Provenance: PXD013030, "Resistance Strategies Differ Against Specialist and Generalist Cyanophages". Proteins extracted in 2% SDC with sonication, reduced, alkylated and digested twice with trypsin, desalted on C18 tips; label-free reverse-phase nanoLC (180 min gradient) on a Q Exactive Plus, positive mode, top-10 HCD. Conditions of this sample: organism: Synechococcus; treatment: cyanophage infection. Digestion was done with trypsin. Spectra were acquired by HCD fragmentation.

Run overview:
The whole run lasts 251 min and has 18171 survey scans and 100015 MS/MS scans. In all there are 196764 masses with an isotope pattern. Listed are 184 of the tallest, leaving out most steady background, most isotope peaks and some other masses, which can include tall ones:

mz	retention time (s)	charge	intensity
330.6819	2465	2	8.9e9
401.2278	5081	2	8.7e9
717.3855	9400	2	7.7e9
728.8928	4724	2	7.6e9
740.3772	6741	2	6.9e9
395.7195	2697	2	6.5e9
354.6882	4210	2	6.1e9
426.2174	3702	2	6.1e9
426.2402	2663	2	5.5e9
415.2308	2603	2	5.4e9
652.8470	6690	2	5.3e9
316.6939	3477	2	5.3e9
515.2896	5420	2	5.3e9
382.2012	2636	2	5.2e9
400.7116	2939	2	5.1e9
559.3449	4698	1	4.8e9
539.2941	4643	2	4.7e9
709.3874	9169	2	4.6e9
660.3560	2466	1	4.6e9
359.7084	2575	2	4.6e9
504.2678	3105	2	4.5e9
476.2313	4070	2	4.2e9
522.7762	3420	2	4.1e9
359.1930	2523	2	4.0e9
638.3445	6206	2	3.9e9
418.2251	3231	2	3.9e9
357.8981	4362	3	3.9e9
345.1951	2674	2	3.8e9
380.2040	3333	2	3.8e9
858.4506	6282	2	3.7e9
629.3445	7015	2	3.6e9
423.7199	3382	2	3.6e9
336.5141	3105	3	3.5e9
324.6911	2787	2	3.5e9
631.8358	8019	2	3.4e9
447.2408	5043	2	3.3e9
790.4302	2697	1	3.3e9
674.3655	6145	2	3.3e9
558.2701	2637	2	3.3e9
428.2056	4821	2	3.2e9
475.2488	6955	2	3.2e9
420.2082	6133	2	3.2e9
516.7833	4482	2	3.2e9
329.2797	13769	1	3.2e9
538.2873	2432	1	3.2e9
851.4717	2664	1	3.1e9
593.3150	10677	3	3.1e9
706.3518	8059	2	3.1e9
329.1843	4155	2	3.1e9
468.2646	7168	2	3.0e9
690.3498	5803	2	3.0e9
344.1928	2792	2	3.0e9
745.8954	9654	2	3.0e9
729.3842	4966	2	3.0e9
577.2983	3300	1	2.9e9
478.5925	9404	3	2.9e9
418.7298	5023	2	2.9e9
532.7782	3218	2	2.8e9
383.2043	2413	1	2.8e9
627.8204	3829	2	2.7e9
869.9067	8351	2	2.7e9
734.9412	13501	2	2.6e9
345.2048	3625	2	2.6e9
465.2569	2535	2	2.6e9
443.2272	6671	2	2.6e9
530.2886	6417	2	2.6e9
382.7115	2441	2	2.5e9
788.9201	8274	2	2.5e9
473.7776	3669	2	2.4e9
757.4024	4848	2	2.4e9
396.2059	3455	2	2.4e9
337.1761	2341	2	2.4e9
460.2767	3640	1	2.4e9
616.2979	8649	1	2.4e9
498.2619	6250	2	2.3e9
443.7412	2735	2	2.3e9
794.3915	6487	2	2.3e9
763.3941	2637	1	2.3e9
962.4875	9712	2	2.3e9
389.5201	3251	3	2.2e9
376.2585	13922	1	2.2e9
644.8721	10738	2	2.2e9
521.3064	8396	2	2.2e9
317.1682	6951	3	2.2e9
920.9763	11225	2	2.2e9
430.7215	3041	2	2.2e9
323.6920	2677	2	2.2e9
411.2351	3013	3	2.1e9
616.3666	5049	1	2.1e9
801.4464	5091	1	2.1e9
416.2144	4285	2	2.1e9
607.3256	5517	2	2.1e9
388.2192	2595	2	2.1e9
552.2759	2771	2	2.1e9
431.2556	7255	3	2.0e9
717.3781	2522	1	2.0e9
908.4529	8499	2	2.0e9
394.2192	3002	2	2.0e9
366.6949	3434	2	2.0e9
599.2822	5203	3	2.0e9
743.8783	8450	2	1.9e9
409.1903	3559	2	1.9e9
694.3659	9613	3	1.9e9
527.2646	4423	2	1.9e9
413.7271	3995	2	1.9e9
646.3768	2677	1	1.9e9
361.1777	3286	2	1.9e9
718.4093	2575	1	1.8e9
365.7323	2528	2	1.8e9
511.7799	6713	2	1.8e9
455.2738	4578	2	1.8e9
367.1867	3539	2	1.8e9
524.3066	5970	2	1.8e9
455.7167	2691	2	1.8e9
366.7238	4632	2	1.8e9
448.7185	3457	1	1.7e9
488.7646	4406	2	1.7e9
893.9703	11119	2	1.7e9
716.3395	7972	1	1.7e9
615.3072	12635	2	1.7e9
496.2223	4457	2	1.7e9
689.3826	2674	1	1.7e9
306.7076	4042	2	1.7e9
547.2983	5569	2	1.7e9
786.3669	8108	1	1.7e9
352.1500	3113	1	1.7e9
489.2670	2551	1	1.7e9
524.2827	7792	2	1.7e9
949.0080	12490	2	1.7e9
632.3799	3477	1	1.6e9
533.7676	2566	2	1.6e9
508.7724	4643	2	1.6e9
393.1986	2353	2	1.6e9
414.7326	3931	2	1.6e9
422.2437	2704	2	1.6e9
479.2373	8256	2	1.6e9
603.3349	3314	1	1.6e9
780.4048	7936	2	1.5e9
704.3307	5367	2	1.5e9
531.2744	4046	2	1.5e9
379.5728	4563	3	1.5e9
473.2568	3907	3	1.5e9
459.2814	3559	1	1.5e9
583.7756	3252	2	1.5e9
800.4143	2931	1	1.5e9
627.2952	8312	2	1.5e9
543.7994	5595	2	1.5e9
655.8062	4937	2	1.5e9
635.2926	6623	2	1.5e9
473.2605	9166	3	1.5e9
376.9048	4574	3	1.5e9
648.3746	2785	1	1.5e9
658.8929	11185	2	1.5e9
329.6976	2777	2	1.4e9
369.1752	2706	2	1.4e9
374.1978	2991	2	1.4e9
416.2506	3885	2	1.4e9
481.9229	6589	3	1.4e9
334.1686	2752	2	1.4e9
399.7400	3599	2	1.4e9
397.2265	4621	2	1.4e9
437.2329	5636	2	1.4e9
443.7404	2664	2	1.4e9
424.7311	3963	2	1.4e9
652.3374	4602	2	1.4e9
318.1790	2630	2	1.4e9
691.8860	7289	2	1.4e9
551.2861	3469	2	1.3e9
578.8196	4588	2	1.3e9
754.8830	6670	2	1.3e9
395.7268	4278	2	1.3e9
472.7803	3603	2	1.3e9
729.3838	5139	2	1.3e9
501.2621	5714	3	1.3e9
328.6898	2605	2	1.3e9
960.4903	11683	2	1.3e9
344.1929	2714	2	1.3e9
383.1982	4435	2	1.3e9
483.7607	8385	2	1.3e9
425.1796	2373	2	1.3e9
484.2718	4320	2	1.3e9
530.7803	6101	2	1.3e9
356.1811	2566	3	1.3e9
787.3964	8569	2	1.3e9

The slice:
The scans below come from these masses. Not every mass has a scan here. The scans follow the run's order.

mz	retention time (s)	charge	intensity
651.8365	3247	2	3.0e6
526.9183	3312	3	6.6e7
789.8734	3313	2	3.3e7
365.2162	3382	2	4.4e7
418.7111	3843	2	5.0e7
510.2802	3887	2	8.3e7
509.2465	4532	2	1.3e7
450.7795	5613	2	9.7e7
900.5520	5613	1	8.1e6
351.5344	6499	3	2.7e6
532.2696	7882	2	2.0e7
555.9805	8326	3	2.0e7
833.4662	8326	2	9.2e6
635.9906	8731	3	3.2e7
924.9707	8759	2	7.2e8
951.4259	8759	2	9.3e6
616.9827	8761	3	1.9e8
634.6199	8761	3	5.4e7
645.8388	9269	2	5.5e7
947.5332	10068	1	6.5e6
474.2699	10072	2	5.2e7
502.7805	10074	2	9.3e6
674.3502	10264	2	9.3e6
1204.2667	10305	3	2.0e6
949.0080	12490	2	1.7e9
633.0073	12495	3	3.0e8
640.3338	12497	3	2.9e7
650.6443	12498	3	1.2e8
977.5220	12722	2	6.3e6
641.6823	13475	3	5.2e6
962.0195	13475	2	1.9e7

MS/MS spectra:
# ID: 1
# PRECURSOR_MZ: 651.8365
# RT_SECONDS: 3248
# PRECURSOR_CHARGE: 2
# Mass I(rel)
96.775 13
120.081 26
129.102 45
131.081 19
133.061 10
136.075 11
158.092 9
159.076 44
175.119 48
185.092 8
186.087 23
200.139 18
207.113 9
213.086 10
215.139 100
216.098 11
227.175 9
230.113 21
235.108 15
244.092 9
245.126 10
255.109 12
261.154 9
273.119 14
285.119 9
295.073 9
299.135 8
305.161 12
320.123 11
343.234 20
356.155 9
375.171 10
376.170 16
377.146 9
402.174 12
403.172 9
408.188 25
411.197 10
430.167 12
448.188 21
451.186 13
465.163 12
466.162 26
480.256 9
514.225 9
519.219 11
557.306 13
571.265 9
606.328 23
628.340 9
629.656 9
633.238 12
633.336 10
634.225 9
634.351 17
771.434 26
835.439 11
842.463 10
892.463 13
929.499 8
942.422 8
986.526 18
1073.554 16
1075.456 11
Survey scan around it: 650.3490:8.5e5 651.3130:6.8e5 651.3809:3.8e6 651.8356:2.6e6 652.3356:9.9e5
Sequences that fit:
1. SAASGSAGGGSVAKPV | firm, 99%
Annotation:
a2	131.081
b2	159.076
int. AGG	186.087
y2	215.139
int. ASG	216.098
b3	230.113
int. GSAG	273.119
b4-H2O	299.135
y3	343.234
b5-H2O	356.155
b7-H2O	514.225
y9	771.434
y10	842.463
y11	929.499
b13-H2O	942.422
y12	986.526
y13	1073.554

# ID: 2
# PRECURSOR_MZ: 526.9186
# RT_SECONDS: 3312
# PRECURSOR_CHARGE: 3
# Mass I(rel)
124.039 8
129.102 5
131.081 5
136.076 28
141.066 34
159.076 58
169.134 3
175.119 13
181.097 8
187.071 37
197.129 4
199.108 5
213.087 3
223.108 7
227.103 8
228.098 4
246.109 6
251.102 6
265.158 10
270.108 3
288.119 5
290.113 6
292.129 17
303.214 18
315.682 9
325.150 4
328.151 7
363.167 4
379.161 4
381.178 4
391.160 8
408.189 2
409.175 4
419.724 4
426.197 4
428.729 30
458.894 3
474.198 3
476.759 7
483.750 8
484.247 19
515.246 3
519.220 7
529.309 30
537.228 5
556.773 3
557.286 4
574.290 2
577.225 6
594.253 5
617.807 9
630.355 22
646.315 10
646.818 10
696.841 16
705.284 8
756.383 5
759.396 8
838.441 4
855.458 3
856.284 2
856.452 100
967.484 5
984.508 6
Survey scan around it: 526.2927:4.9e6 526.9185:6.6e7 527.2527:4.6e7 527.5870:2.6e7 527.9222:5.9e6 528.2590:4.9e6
Sequences that fit:
1. GETGSYQPETPEKR | firm, 99%
Annotation:
imm Y	136.076
a2	159.076
y1	175.119
int. TP-H2O	181.097
b2	187.071
int. TP	199.108
int. SY-CO	223.108
int. PE	227.103
int. TGS-H2O	228.098
int. TGS	246.109
int. SY	251.102
y4++	265.158
b3-H2O	270.108
b3	288.119
int. YQ	292.129
y2	303.214
y5++	315.682
int. PET	328.151
int. SYQ	379.161
y7-H2O++	419.724
y7++	428.729
y8-H2O++	483.750
y8-NH3++	484.247
y4	529.309
y9++	574.290
b6-H2O	577.225
y10++	617.807
y5	630.355
y11++	646.315
y11++ iso1	646.818
y12++	696.841
b7-H2O	705.284
y6	759.396
y7-H2O	838.441
y7	856.452
y8-NH3	967.484
y8	984.508

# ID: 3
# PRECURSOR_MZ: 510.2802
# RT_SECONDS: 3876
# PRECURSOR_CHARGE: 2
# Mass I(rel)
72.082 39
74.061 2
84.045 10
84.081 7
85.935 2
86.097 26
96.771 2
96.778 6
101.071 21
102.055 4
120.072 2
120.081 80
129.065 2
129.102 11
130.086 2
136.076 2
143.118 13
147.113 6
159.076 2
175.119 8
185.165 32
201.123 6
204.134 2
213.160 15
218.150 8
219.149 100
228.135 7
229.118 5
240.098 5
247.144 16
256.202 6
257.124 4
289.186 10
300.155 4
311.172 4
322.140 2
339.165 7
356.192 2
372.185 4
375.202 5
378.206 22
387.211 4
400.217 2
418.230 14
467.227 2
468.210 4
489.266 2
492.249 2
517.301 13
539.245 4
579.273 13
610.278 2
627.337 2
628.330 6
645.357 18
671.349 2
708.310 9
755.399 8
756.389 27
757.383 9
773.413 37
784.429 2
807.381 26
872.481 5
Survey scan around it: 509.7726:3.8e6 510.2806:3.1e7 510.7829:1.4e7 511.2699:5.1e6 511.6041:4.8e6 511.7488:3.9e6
Sequences that fit:
1. FVQQVEAAK | firm, 99%
Annotation:
imm V	72.082
imm E-H2O	84.045
imm K-NH3	84.081
imm Q	101.071
imm E	102.055
imm F	120.081
y1-H2O	129.102
y1-NH3	130.086
y1	147.113
y2-NH3	201.123
y2	218.150
a2	219.149
int. VQ	228.135
int. VE	229.118
b2	247.144
int. QQ	257.124
y3	289.186
int. VEA	300.155
int. VQQ	356.192
b3	375.202
y7-H2O++	378.206
y7++	387.211
y4-H2O	400.217
y4	418.230
y5	517.301
y6-NH3	628.330
y6	645.357
y7-H2O	755.399
y7-NH3	756.389
y7	773.413
y8	872.481

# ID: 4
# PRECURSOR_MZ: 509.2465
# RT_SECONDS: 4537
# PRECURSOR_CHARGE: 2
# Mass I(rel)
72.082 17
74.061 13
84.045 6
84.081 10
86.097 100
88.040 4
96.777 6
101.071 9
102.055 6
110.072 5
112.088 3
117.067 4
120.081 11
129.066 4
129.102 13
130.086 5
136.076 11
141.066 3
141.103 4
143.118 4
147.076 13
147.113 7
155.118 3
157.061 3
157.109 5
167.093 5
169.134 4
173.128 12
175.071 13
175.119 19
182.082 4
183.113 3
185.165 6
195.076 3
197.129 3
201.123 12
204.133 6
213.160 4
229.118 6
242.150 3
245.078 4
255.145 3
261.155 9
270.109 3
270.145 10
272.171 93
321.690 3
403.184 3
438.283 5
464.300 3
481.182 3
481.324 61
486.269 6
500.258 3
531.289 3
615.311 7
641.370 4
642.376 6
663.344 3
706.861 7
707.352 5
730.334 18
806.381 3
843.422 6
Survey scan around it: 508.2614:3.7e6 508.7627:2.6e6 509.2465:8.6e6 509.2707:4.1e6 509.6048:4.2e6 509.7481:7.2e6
Sequences that fit:
1. SSLDEVDPR | firm, 99%
Annotation:
imm V	72.082
imm E-H2O	84.045
imm L/I	86.097
imm D	88.040
imm E	102.055
imm R-NH3	112.088
a2	147.076
b2-H2O	157.061
y1-H2O	157.109
int. SL-CO	173.128
b2	175.071
y1	175.119
int. SL-H2O	183.113
int. SL	201.123
int. LD	229.118
int. DE	245.078
y2-NH3	255.145
b3-H2O	270.145
y2	272.171
b4	403.184
y4	486.269
y5	615.311
y6	730.334
y7	843.422

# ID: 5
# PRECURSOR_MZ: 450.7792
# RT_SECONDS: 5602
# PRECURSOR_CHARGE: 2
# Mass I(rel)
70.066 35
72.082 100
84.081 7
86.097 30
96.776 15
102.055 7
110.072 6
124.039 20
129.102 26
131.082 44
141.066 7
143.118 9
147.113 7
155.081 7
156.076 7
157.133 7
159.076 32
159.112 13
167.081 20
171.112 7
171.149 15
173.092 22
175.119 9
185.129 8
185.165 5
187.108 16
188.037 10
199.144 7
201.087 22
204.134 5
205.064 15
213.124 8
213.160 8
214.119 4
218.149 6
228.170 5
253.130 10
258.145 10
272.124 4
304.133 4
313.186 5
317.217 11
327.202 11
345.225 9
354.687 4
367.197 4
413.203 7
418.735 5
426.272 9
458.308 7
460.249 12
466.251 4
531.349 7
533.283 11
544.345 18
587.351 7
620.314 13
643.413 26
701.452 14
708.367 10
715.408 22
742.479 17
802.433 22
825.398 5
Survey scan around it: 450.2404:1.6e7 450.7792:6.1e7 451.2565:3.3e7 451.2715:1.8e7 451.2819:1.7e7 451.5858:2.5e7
Sequences that fit:
1. SAVVNLVAK | firm, 99%
Annotation:
imm V	72.082
imm K-NH3	84.081
imm L/I	86.097
y1-H2O	129.102
a2	131.082
b2-H2O	141.066
y1	147.113
b2	159.076
y2	218.149
b3	258.145
int. VVN	313.186
y3	317.217
int. VNL	327.202
int. VVNL	426.272
y5	544.345
y6	643.413
y7	742.479

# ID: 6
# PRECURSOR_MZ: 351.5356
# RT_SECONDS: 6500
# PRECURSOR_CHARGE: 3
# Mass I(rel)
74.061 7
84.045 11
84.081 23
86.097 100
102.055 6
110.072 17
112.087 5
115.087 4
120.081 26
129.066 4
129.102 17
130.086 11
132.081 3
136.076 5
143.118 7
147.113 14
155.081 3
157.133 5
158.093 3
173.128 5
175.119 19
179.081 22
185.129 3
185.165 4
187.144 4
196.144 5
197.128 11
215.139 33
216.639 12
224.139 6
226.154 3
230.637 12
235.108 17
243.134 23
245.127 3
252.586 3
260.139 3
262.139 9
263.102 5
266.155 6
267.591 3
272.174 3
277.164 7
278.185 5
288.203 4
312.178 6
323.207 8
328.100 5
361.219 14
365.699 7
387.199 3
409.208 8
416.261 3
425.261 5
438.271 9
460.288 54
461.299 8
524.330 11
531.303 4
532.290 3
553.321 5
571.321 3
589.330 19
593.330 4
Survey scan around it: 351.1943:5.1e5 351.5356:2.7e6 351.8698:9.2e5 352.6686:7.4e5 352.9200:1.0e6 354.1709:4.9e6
Sequences that fit:
1. TWLVHQLR | tentative, 55%
Annotation:
a1	74.061
imm Q-NH3	84.045
imm L/I	86.097
imm H	110.072
imm R-NH3	112.087
y1-NH3	158.093
y1	175.119
a2	260.139
y4++	277.164
y2	288.203
y3	416.261
y4	553.321

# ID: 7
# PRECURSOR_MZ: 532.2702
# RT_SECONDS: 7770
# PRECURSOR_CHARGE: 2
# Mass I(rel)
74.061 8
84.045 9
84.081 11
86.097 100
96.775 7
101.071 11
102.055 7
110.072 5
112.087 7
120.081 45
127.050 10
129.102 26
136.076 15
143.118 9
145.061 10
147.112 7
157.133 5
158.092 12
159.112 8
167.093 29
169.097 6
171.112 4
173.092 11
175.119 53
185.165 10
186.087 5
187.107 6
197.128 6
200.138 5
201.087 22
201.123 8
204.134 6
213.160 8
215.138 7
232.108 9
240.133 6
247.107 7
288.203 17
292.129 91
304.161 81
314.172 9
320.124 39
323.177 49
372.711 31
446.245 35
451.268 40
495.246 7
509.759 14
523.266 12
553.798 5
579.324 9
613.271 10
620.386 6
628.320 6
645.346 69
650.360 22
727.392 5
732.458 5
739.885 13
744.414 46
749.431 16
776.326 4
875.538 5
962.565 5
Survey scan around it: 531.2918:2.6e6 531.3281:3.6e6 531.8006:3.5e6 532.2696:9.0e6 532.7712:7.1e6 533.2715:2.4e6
Sequences that fit: no reliable match

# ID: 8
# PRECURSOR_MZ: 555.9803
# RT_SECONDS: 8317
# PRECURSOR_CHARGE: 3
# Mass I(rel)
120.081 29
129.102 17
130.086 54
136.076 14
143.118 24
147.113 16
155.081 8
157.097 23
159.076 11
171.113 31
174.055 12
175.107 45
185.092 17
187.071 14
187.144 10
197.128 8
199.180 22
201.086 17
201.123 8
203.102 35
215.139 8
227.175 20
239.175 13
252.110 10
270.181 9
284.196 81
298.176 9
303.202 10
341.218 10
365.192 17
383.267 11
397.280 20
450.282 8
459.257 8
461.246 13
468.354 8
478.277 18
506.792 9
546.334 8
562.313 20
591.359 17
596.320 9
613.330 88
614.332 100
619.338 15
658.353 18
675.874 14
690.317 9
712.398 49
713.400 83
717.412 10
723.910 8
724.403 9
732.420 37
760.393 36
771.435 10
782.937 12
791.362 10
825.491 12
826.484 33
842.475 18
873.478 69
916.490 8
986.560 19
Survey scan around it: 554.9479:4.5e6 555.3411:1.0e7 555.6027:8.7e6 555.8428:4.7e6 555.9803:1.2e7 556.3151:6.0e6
Sequences that fit:
1. TTLLNHILSNQQGVK | firm, 99%
Annotation:
y1-H2O	129.102
y1-NH3	130.086
y1	147.113
a2	175.107
b2-H2O	185.092
b2	203.102
b3-H2O	298.176
y3	303.202
int. LLN	341.218
int. LNH	365.192
int. LLNH	478.277
y10++	562.313
y11++	619.338
y12++	675.874
y13-NH3++	723.910
y13++	732.420
y7	760.393
y14++	782.937
y8	873.478
y9	986.560

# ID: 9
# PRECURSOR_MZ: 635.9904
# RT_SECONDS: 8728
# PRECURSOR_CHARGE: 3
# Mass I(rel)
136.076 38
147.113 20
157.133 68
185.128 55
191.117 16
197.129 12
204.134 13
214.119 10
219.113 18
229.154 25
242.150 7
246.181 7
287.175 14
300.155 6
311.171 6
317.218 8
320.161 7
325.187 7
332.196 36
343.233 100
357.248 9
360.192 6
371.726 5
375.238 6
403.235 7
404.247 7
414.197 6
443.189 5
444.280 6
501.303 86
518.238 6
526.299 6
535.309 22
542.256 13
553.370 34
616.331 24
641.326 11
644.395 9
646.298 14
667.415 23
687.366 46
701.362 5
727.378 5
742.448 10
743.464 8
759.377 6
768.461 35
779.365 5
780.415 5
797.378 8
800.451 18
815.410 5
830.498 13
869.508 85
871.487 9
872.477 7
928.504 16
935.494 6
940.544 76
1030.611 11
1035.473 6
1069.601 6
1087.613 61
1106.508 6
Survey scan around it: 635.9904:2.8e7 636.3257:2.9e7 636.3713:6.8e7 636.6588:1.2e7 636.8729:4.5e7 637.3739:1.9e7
Sequences that fit: no reliable match

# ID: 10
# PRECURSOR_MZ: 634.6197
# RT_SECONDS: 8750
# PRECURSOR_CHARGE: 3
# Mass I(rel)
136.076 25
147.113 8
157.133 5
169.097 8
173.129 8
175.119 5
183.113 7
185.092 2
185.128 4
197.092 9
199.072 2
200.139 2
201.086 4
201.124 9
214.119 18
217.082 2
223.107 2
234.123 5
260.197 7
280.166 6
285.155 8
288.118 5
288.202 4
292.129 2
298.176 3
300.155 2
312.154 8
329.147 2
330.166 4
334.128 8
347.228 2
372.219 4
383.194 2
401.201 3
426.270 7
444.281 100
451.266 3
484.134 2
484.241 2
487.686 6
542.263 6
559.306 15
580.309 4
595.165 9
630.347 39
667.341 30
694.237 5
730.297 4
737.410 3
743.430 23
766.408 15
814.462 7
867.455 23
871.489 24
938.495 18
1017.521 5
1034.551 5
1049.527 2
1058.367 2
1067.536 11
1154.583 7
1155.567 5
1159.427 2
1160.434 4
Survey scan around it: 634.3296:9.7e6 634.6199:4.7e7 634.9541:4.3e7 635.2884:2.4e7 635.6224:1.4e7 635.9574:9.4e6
Sequences that fit:
1. VNAEQVSSYGALADPSLK and an iron(III) ion in place of three protons (+52.911 Da), position not fixed by the fragments | good, 90%
Annotation:
imm Y	136.076
y1	147.113
int. AL-CO	157.133
int. SL-CO	173.129
int. SL-H2O	183.113
int. PS	185.092
int. AL	185.128
b2-NH3	197.092
int. SL	201.124
b2	214.119
y2	260.197
int. PSL-H2O	280.166
b3	285.155
int. YGA	292.129
int. PSL	298.176
int. LAD	300.155
y3	347.228
y7++	372.219
y4-H2O	426.270
y4	444.281
y5	559.306
b5	595.165
y6	630.347
b6	694.237
y7	743.430
y8	814.462
y9	871.489
y10-NH3	1017.521
y10	1034.551
b11	1159.427

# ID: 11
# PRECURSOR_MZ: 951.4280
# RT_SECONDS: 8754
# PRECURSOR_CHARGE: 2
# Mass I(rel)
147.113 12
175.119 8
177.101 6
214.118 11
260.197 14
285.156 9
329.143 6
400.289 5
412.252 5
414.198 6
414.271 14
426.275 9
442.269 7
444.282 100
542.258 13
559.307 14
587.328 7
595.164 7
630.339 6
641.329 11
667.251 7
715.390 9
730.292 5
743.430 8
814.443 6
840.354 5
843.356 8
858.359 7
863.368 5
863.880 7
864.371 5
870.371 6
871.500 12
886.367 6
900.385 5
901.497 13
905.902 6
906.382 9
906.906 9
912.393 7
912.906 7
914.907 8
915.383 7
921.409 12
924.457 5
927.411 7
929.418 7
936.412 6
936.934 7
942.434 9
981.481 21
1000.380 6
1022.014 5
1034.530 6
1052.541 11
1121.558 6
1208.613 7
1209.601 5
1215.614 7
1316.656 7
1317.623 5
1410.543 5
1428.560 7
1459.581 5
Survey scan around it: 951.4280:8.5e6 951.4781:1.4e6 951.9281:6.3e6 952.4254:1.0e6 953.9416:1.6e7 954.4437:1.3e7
Same neutral mass as scan 10, in a different charge state and at about the same time. Recurring here: that scan's b3, b5, y1, y2, y4, y5, y6 and y7.
Sequences that fit:
1. VNAEQVSSYGALADPSLK and an iron(III) ion in place of three protons (+52.911 Da), position not fixed by the fragments | good, 90%
Annotation:
y1	147.113
b2	214.118
y2	260.197
b3	285.156
y4-H2O	426.275
y4	444.282
y5	559.307
b5	595.164
y6	630.339
y7	743.430
y12	1208.613

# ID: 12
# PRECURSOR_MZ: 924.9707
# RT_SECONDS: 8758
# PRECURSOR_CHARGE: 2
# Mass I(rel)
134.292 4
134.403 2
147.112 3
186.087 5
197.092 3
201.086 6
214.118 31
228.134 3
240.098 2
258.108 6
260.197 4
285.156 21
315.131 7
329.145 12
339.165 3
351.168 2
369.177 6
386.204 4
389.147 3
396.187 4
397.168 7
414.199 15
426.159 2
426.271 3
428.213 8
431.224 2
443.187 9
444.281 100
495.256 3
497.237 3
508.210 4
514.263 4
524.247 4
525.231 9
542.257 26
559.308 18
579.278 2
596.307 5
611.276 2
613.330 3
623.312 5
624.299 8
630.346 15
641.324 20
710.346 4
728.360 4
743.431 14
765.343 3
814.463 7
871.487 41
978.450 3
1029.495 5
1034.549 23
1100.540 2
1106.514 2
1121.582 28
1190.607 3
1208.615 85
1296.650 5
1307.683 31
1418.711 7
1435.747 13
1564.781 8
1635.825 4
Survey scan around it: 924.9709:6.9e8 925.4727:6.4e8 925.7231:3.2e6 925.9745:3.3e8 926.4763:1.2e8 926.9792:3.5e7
Compared with scan 10, this peptide measures about 52.91 Da lighter. The peaks in common include scan 10's y2, y4, y5, y6, y7, y8, y9 and y10. Moved by the same mass: that scan's b5 to 542.257, b6 to 641.324, b11 to 1106.514.
Sequences that fit:
1. VNAEQVSSYGALADPSLK | firm, 99%
Annotation:
y1	147.112
int. NA	186.087
b2-NH3	197.092
int. AE	201.086
b2	214.118
int. QV	228.134
int. EQ-H2O	240.098
int. EQ	258.108
y2	260.197
b3	285.156
int. NAE	315.131
int. AEQ	329.145
a4	386.204
b4-H2O	396.187
b4-NH3	397.168
b4	414.199
y4-H2O	426.271
int. AEQV	428.213
int. NAEQ	443.187
y4	444.281
a5	514.263
b5-H2O	524.247
b5-NH3	525.231
b5	542.257
y5	559.308
a6	613.330
b6-H2O	623.312
b6-NH3	624.299
y6	630.346
b6	641.324
b7-H2O	710.346
b7	728.360
y7	743.431
y8	814.463
y9	871.487
b9	978.450
y10	1034.549
b11	1106.514
y11	1121.582
y12-H2O	1190.607
y12	1208.615
y13	1307.683
y14-NH3	1418.711
y14	1435.747
y15	1564.781
y16	1635.825

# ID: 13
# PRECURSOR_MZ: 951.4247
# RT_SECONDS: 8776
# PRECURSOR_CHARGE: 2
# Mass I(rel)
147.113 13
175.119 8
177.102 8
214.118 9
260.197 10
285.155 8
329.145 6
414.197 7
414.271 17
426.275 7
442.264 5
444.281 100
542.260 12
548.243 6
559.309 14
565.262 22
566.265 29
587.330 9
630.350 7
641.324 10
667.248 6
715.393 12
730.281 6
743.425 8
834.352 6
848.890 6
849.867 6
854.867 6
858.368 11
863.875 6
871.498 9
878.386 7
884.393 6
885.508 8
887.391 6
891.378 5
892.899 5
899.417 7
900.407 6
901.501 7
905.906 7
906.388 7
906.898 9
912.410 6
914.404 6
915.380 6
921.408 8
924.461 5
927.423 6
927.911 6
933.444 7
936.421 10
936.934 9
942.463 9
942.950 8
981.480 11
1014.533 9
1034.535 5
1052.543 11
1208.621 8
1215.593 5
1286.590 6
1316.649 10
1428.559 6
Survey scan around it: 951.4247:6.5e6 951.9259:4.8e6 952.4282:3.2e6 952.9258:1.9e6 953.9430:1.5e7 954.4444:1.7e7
Same neutral mass and time as scan 10, whose b3, y2, y4, y5, y6, y7, y9 and y10 recur. So this is probably the same peptide, though this scan can't settle it alone.
Sequences that fit: no reliable match

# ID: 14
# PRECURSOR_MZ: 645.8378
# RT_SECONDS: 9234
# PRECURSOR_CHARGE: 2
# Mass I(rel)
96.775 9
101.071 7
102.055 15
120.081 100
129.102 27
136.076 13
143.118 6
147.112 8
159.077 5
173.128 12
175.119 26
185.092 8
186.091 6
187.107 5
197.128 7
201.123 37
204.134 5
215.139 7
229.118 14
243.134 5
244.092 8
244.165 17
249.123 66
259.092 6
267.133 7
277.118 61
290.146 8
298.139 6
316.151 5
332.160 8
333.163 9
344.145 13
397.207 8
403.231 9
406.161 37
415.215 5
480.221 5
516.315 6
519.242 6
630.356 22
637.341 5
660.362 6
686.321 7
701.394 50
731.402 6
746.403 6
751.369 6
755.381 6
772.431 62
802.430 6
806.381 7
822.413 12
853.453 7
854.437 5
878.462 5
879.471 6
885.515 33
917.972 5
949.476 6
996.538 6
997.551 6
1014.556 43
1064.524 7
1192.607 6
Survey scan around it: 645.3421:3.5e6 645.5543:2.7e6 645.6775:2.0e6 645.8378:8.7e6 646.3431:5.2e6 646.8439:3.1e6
Sequences that fit:
1. FEELAANLIDR | firm, 99%
Annotation:
imm E	102.055
imm F	120.081
y1	175.119
int. ID-CO	201.123
int. EL-CO	215.139
int. ID	229.118
int. EL	243.134
a2	249.123
int. EE	259.092
b2	277.118
y2	290.146
y3	403.231
b3	406.161
y4	516.315
b4	519.242
y5	630.356
y6	701.394
y7	772.431
y8	885.515
y9-H2O	996.538
y9	1014.556

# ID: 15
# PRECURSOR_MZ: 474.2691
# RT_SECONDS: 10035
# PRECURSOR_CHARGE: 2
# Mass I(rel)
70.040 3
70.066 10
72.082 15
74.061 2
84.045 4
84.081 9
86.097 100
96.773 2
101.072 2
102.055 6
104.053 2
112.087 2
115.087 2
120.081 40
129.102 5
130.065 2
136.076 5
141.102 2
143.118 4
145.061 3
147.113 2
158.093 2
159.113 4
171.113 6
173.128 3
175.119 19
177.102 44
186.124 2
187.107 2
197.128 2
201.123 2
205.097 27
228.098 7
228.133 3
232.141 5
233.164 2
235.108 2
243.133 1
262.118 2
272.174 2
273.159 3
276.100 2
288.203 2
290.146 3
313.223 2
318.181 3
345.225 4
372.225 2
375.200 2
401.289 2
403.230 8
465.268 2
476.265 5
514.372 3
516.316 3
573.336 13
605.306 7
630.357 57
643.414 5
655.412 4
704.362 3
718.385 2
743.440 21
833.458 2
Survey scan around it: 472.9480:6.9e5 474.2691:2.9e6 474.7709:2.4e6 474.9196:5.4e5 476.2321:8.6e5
Sequences that fit:
1. GFLGGILDR | firm, 99%
Annotation:
imm L/I	86.097
imm R-NH3	112.087
imm F	120.081
int. LG-CO	143.118
y1-NH3	158.093
int. LG	171.113
y1	175.119
a2	177.102
b2	205.097
int. LGG	228.133
y2	290.146
b3	318.181
y7++	372.225
b4	375.200
y3	403.230
parent-H2O++	465.268
y4	516.316
y5	573.336
y6	630.357
y7	743.440

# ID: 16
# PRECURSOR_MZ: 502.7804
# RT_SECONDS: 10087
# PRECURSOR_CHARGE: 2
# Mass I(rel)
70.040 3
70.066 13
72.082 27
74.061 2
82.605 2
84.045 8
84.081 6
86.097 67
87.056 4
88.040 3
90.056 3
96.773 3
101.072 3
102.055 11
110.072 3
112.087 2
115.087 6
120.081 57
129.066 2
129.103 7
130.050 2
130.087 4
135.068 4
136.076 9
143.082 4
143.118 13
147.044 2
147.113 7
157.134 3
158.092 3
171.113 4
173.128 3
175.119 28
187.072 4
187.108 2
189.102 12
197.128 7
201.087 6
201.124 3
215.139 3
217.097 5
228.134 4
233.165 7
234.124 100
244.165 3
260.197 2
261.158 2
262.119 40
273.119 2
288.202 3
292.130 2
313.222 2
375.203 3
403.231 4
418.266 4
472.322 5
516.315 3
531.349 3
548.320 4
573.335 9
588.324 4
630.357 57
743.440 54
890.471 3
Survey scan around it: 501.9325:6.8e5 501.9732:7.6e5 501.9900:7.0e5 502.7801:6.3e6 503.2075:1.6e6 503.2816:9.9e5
Against scan 15, the neutral mass is about 57.02 Da heavier. Recurring here: scan 15's y1, y3, y4, y5, y6 and y7. Shifted by that mass: that scan's b2 to 262.119, b3 to 375.203.
Sequences that fit:
1. (cam)-GFLGGILDR | fair, 70%
Annotation:
imm L/I	86.097
a1	87.056
imm D	88.040
imm R-NH3	112.087
imm F	120.081
int. LG-CO	143.118
y1-NH3	158.092
int. LG	171.113
y1	175.119
int. LGG	228.134
int. FL-CO	233.165
a2	234.124
int. FL	261.158
b2	262.119
y2-NH3	273.119
b3	375.203
y3	403.231
y4	516.315
y5	573.335
y6	630.357
y7	743.440

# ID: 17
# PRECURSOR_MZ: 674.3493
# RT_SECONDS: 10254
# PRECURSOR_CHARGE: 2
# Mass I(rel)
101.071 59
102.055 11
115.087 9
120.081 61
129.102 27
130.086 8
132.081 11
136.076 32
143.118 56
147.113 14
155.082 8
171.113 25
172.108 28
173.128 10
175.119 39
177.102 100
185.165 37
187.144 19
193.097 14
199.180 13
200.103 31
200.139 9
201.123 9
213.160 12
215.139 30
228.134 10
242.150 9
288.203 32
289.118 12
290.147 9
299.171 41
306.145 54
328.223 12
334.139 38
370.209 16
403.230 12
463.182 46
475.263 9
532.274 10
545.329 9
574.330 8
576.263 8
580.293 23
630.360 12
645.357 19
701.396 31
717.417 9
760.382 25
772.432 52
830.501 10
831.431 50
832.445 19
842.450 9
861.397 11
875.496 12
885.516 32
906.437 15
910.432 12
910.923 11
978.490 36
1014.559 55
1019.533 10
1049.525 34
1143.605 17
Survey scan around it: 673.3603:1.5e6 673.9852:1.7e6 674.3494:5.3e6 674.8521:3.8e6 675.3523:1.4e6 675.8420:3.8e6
Against scan 14, the neutral mass is about 57.02 Da heavier. Shared peaks include that scan's y1, y2, y3, y5, y6, y7, y8 and y9. Shifted by that mass: that scan's b2 to 334.139, b3 to 463.182, b4 to 576.263.
Sequences that fit:
1. (cam)-FEELAANLIDR | good, 85%
Annotation:
imm E	102.055
imm F	120.081
y1	175.119
a1	177.102
y2	290.147
int. ANL	299.171
a2	306.145
b2	334.139
int. LAAN	370.209
y3	403.230
b3	463.182
b4	576.263
y5	630.360
y6	701.396
y7	772.432
y8	885.516
y9	1014.559
y10	1143.605

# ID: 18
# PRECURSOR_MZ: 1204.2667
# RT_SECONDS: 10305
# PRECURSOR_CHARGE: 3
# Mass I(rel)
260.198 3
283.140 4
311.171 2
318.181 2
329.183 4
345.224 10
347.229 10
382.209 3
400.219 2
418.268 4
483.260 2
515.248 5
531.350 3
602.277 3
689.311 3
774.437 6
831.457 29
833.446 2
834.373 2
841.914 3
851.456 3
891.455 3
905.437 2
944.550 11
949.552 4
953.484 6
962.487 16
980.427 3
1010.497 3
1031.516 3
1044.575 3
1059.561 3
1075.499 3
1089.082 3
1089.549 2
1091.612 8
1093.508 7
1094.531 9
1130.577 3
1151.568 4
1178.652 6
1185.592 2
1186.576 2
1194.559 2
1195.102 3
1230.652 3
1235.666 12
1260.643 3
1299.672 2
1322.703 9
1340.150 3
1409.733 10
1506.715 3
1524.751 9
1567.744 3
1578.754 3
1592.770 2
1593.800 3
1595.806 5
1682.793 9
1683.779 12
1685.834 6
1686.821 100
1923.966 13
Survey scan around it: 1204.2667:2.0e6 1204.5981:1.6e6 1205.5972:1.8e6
Sequences that fit: unidentified

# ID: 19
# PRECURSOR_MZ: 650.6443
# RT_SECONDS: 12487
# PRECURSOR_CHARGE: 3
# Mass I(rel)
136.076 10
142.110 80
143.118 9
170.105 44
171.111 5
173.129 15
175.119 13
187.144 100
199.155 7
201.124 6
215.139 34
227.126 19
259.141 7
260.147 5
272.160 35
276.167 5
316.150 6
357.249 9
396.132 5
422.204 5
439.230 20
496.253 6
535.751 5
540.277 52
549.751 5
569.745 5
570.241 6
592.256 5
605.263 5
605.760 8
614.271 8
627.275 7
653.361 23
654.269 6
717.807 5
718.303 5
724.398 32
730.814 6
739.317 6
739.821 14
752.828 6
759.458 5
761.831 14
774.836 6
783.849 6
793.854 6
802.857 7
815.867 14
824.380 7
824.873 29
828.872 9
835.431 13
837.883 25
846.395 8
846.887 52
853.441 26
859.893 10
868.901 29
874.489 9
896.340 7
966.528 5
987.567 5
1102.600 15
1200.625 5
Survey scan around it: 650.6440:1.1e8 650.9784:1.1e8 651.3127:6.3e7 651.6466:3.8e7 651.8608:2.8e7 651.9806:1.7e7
Sequences that fit: no confident match

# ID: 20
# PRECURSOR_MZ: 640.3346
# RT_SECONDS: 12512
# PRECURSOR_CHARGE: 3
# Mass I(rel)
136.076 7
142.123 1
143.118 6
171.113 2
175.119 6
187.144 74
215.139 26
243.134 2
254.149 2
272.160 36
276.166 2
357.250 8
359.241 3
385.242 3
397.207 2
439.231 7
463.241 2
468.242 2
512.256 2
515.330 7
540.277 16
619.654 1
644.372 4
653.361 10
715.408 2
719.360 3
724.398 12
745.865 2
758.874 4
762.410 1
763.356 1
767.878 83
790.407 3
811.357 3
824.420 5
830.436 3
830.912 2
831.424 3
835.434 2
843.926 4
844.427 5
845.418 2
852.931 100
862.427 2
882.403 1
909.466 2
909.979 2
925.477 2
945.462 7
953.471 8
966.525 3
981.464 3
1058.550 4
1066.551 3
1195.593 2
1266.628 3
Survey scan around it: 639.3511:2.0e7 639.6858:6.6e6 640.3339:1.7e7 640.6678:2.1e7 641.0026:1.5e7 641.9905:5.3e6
Sequences that fit: no confident match

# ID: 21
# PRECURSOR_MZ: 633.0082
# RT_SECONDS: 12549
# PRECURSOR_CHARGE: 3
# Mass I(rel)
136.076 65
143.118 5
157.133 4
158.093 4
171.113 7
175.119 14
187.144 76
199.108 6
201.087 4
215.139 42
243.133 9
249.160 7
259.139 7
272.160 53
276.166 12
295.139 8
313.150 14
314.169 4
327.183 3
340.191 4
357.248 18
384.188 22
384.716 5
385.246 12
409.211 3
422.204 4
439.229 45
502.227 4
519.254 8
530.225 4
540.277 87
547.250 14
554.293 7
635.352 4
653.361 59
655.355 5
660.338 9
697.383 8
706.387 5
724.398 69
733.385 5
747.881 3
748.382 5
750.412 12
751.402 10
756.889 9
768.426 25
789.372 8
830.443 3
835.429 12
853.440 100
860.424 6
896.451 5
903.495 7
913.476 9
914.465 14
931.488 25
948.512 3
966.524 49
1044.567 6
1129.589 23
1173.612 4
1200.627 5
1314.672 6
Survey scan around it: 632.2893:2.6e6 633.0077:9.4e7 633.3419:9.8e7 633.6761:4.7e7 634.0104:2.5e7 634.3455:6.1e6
Sequences that fit:
1. TLGLPTNAYIEALTYTR | firm, 99%
Annotation:
imm Y	136.076
int. LG-CO	143.118
y1-NH3	158.093
int. LG	171.113
y1	175.119
a2	187.144
int. PT	199.108
int. EA	201.087
b2	215.139
int. IE	243.133
y2-NH3	259.139
b3	272.160
y2	276.166
int. PTN-H2O	295.139
int. PTN	313.150
int. IEA	314.169
y5++	327.183
a4	357.248
int. PTNA	384.188
b4	385.246
y3-NH3	422.204
y3	439.229
y4	540.277
int. PTNAY	547.250
y5-H2O	635.352
y5	653.361
int. PTNAYI	660.338
b7	697.383
y6-H2O	706.387
y6	724.398
y13-H2O++	747.881
y13-NH3++	748.382
b8-H2O	750.412
b8-NH3	751.402
y13++	756.889
b8	768.426
y7-H2O	835.429
y7	853.440
a9	903.495
b9-H2O	913.476
b9-NH3	914.465
b9	931.488
y8-H2O	948.512
y8	966.524
b10	1044.567
y9	1129.589
b11	1173.612
y10	1200.627
y11	1314.672

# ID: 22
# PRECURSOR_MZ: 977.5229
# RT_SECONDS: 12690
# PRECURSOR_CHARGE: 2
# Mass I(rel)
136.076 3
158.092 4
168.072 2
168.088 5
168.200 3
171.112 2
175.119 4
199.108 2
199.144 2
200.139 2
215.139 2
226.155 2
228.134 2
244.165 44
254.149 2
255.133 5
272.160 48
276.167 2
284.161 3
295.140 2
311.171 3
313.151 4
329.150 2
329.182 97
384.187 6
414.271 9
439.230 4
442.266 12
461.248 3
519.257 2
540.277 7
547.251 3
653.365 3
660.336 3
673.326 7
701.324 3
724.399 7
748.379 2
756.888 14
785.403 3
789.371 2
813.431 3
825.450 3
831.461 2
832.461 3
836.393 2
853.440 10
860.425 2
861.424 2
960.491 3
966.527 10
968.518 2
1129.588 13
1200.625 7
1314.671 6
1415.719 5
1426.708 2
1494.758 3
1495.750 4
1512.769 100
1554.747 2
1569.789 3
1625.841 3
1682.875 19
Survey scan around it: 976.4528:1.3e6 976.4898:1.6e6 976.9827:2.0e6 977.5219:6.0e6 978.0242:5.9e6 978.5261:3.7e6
Compared with scan 21, this peptide measures about 57.03 Da heavier. Shared peaks include that scan's y5, y6, y7, y8, y9, y10, y11 and y13++. Moved by the same mass: that scan's b2 to 272.160, b3 to 329.182, b4 to 442.266, b8 to 825.450.
Sequences that fit:
1. (cam)-TLGLPTNAYIEALTYTR | tentative, 60%
Annotation:
imm Y	136.076
y1-NH3	158.092
int. LG	171.112
y1	175.119
int. PT	199.108
int. LT	215.139
a2	244.165
b2-H2O	254.149
b2	272.160
y2	276.167
int. PTN-H2O	295.140
b3-H2O	311.171
int. PTN	313.151
b3	329.182
int. PTNA	384.187
a4	414.271
y3	439.230
b4	442.266
y4	540.277
int. PTNAY	547.251
y5	653.365
int. PTNAYI	660.336
y6	724.399
y13-NH3++	748.379
y13++	756.888
y14++	813.431
b8	825.450
y7	853.440
y8	966.527
parent-H2O++	968.518
y9	1129.588
y10	1200.625
y11	1314.671
y12	1415.719
y13-H2O	1494.758
y13-NH3	1495.750
y13	1512.769
y14	1625.841
y15	1682.875

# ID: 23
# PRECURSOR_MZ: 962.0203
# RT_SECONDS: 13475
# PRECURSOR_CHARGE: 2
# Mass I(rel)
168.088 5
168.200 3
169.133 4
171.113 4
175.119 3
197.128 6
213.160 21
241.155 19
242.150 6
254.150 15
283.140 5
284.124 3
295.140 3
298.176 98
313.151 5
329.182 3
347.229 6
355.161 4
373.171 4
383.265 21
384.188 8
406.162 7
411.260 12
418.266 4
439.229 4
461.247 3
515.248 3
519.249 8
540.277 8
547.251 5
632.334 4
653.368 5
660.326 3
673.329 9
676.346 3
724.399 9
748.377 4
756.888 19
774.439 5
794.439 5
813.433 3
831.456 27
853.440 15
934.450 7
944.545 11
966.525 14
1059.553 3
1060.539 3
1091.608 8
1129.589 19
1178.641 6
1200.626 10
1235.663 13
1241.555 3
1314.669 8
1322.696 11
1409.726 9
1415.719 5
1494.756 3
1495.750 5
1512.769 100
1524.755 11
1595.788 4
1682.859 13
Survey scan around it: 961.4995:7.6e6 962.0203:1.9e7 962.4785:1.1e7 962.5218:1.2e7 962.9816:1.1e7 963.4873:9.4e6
Compared with scan 21, the neutral mass is about 26.02 Da heavier. The peaks in common include that scan's y5, y6, y7, y8, y9, y10, y11 and y13++. Moved by the same mass: scan 21's b2 to 241.155, b3 to 298.176, b4 to 411.260, b8 to 794.439.
Sequences that fit:
1. (+26)-TLGLPTNAYIEALTYTR | good, 85%
Annotation:
int. LG	171.113
y1	175.119
a2	213.160
b2	241.155
int. PTN-H2O	295.140
b3	298.176
int. PTN	313.151
a4	383.265
int. PTNA	384.188
b4	411.260
y3	439.229
y4	540.277
int. PTNAY	547.251
y5	653.368
y6	724.399
y13-NH3++	748.377
y13++	756.888
b8	794.439
y14++	813.433
y7	853.440
y8	966.525
y9	1129.589
y10	1200.626
y11	1314.669
y12	1415.719
y13-H2O	1494.756
y13-NH3	1495.750
y13	1512.769

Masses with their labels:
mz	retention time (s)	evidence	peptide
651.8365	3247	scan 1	SAASGSAGGGSVAKPV
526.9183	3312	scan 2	GETGSYQPETPEKR
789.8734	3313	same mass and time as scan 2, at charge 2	GETGSYQPETPEKR
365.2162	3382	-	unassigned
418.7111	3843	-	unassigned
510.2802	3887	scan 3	FVQQVEAAK
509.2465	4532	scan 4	SSLDEVDPR
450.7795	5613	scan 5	SAVVNLVAK
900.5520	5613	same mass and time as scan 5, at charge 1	SAVVNLVAK
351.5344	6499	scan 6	TWLVHQLR (uncertain)
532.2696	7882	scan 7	unassigned
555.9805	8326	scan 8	TTLLNHILSNQQGVK
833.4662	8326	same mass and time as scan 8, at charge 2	TTLLNHILSNQQGVK
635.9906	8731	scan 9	unassigned
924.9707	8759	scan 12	VNAEQVSSYGALADPSLK
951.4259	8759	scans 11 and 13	VNAEQVSSYGALADPSLK + an iron(III) ion in place of three protons (+52.911 Da) (site open)
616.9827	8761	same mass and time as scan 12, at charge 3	VNAEQVSSYGALADPSLK
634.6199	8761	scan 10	VNAEQVSSYGALADPSLK and an iron(III) ion in place of three protons (+52.911 Da), position not fixed by the fragments
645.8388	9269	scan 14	FEELAANLIDR
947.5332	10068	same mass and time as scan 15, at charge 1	GFLGGILDR
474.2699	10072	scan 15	GFLGGILDR
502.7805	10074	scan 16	(cam)-GFLGGILDR (uncertain)
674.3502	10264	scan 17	(cam)-FEELAANLIDR
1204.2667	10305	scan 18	unassigned
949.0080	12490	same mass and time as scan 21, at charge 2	TLGLPTNAYIEALTYTR
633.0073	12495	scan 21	TLGLPTNAYIEALTYTR
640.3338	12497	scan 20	unassigned
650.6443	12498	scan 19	unassigned
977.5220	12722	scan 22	(cam)-TLGLPTNAYIEALTYTR (uncertain)
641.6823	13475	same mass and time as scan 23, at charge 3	(+26)-TLGLPTNAYIEALTYTR
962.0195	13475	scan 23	(+26)-TLGLPTNAYIEALTYTR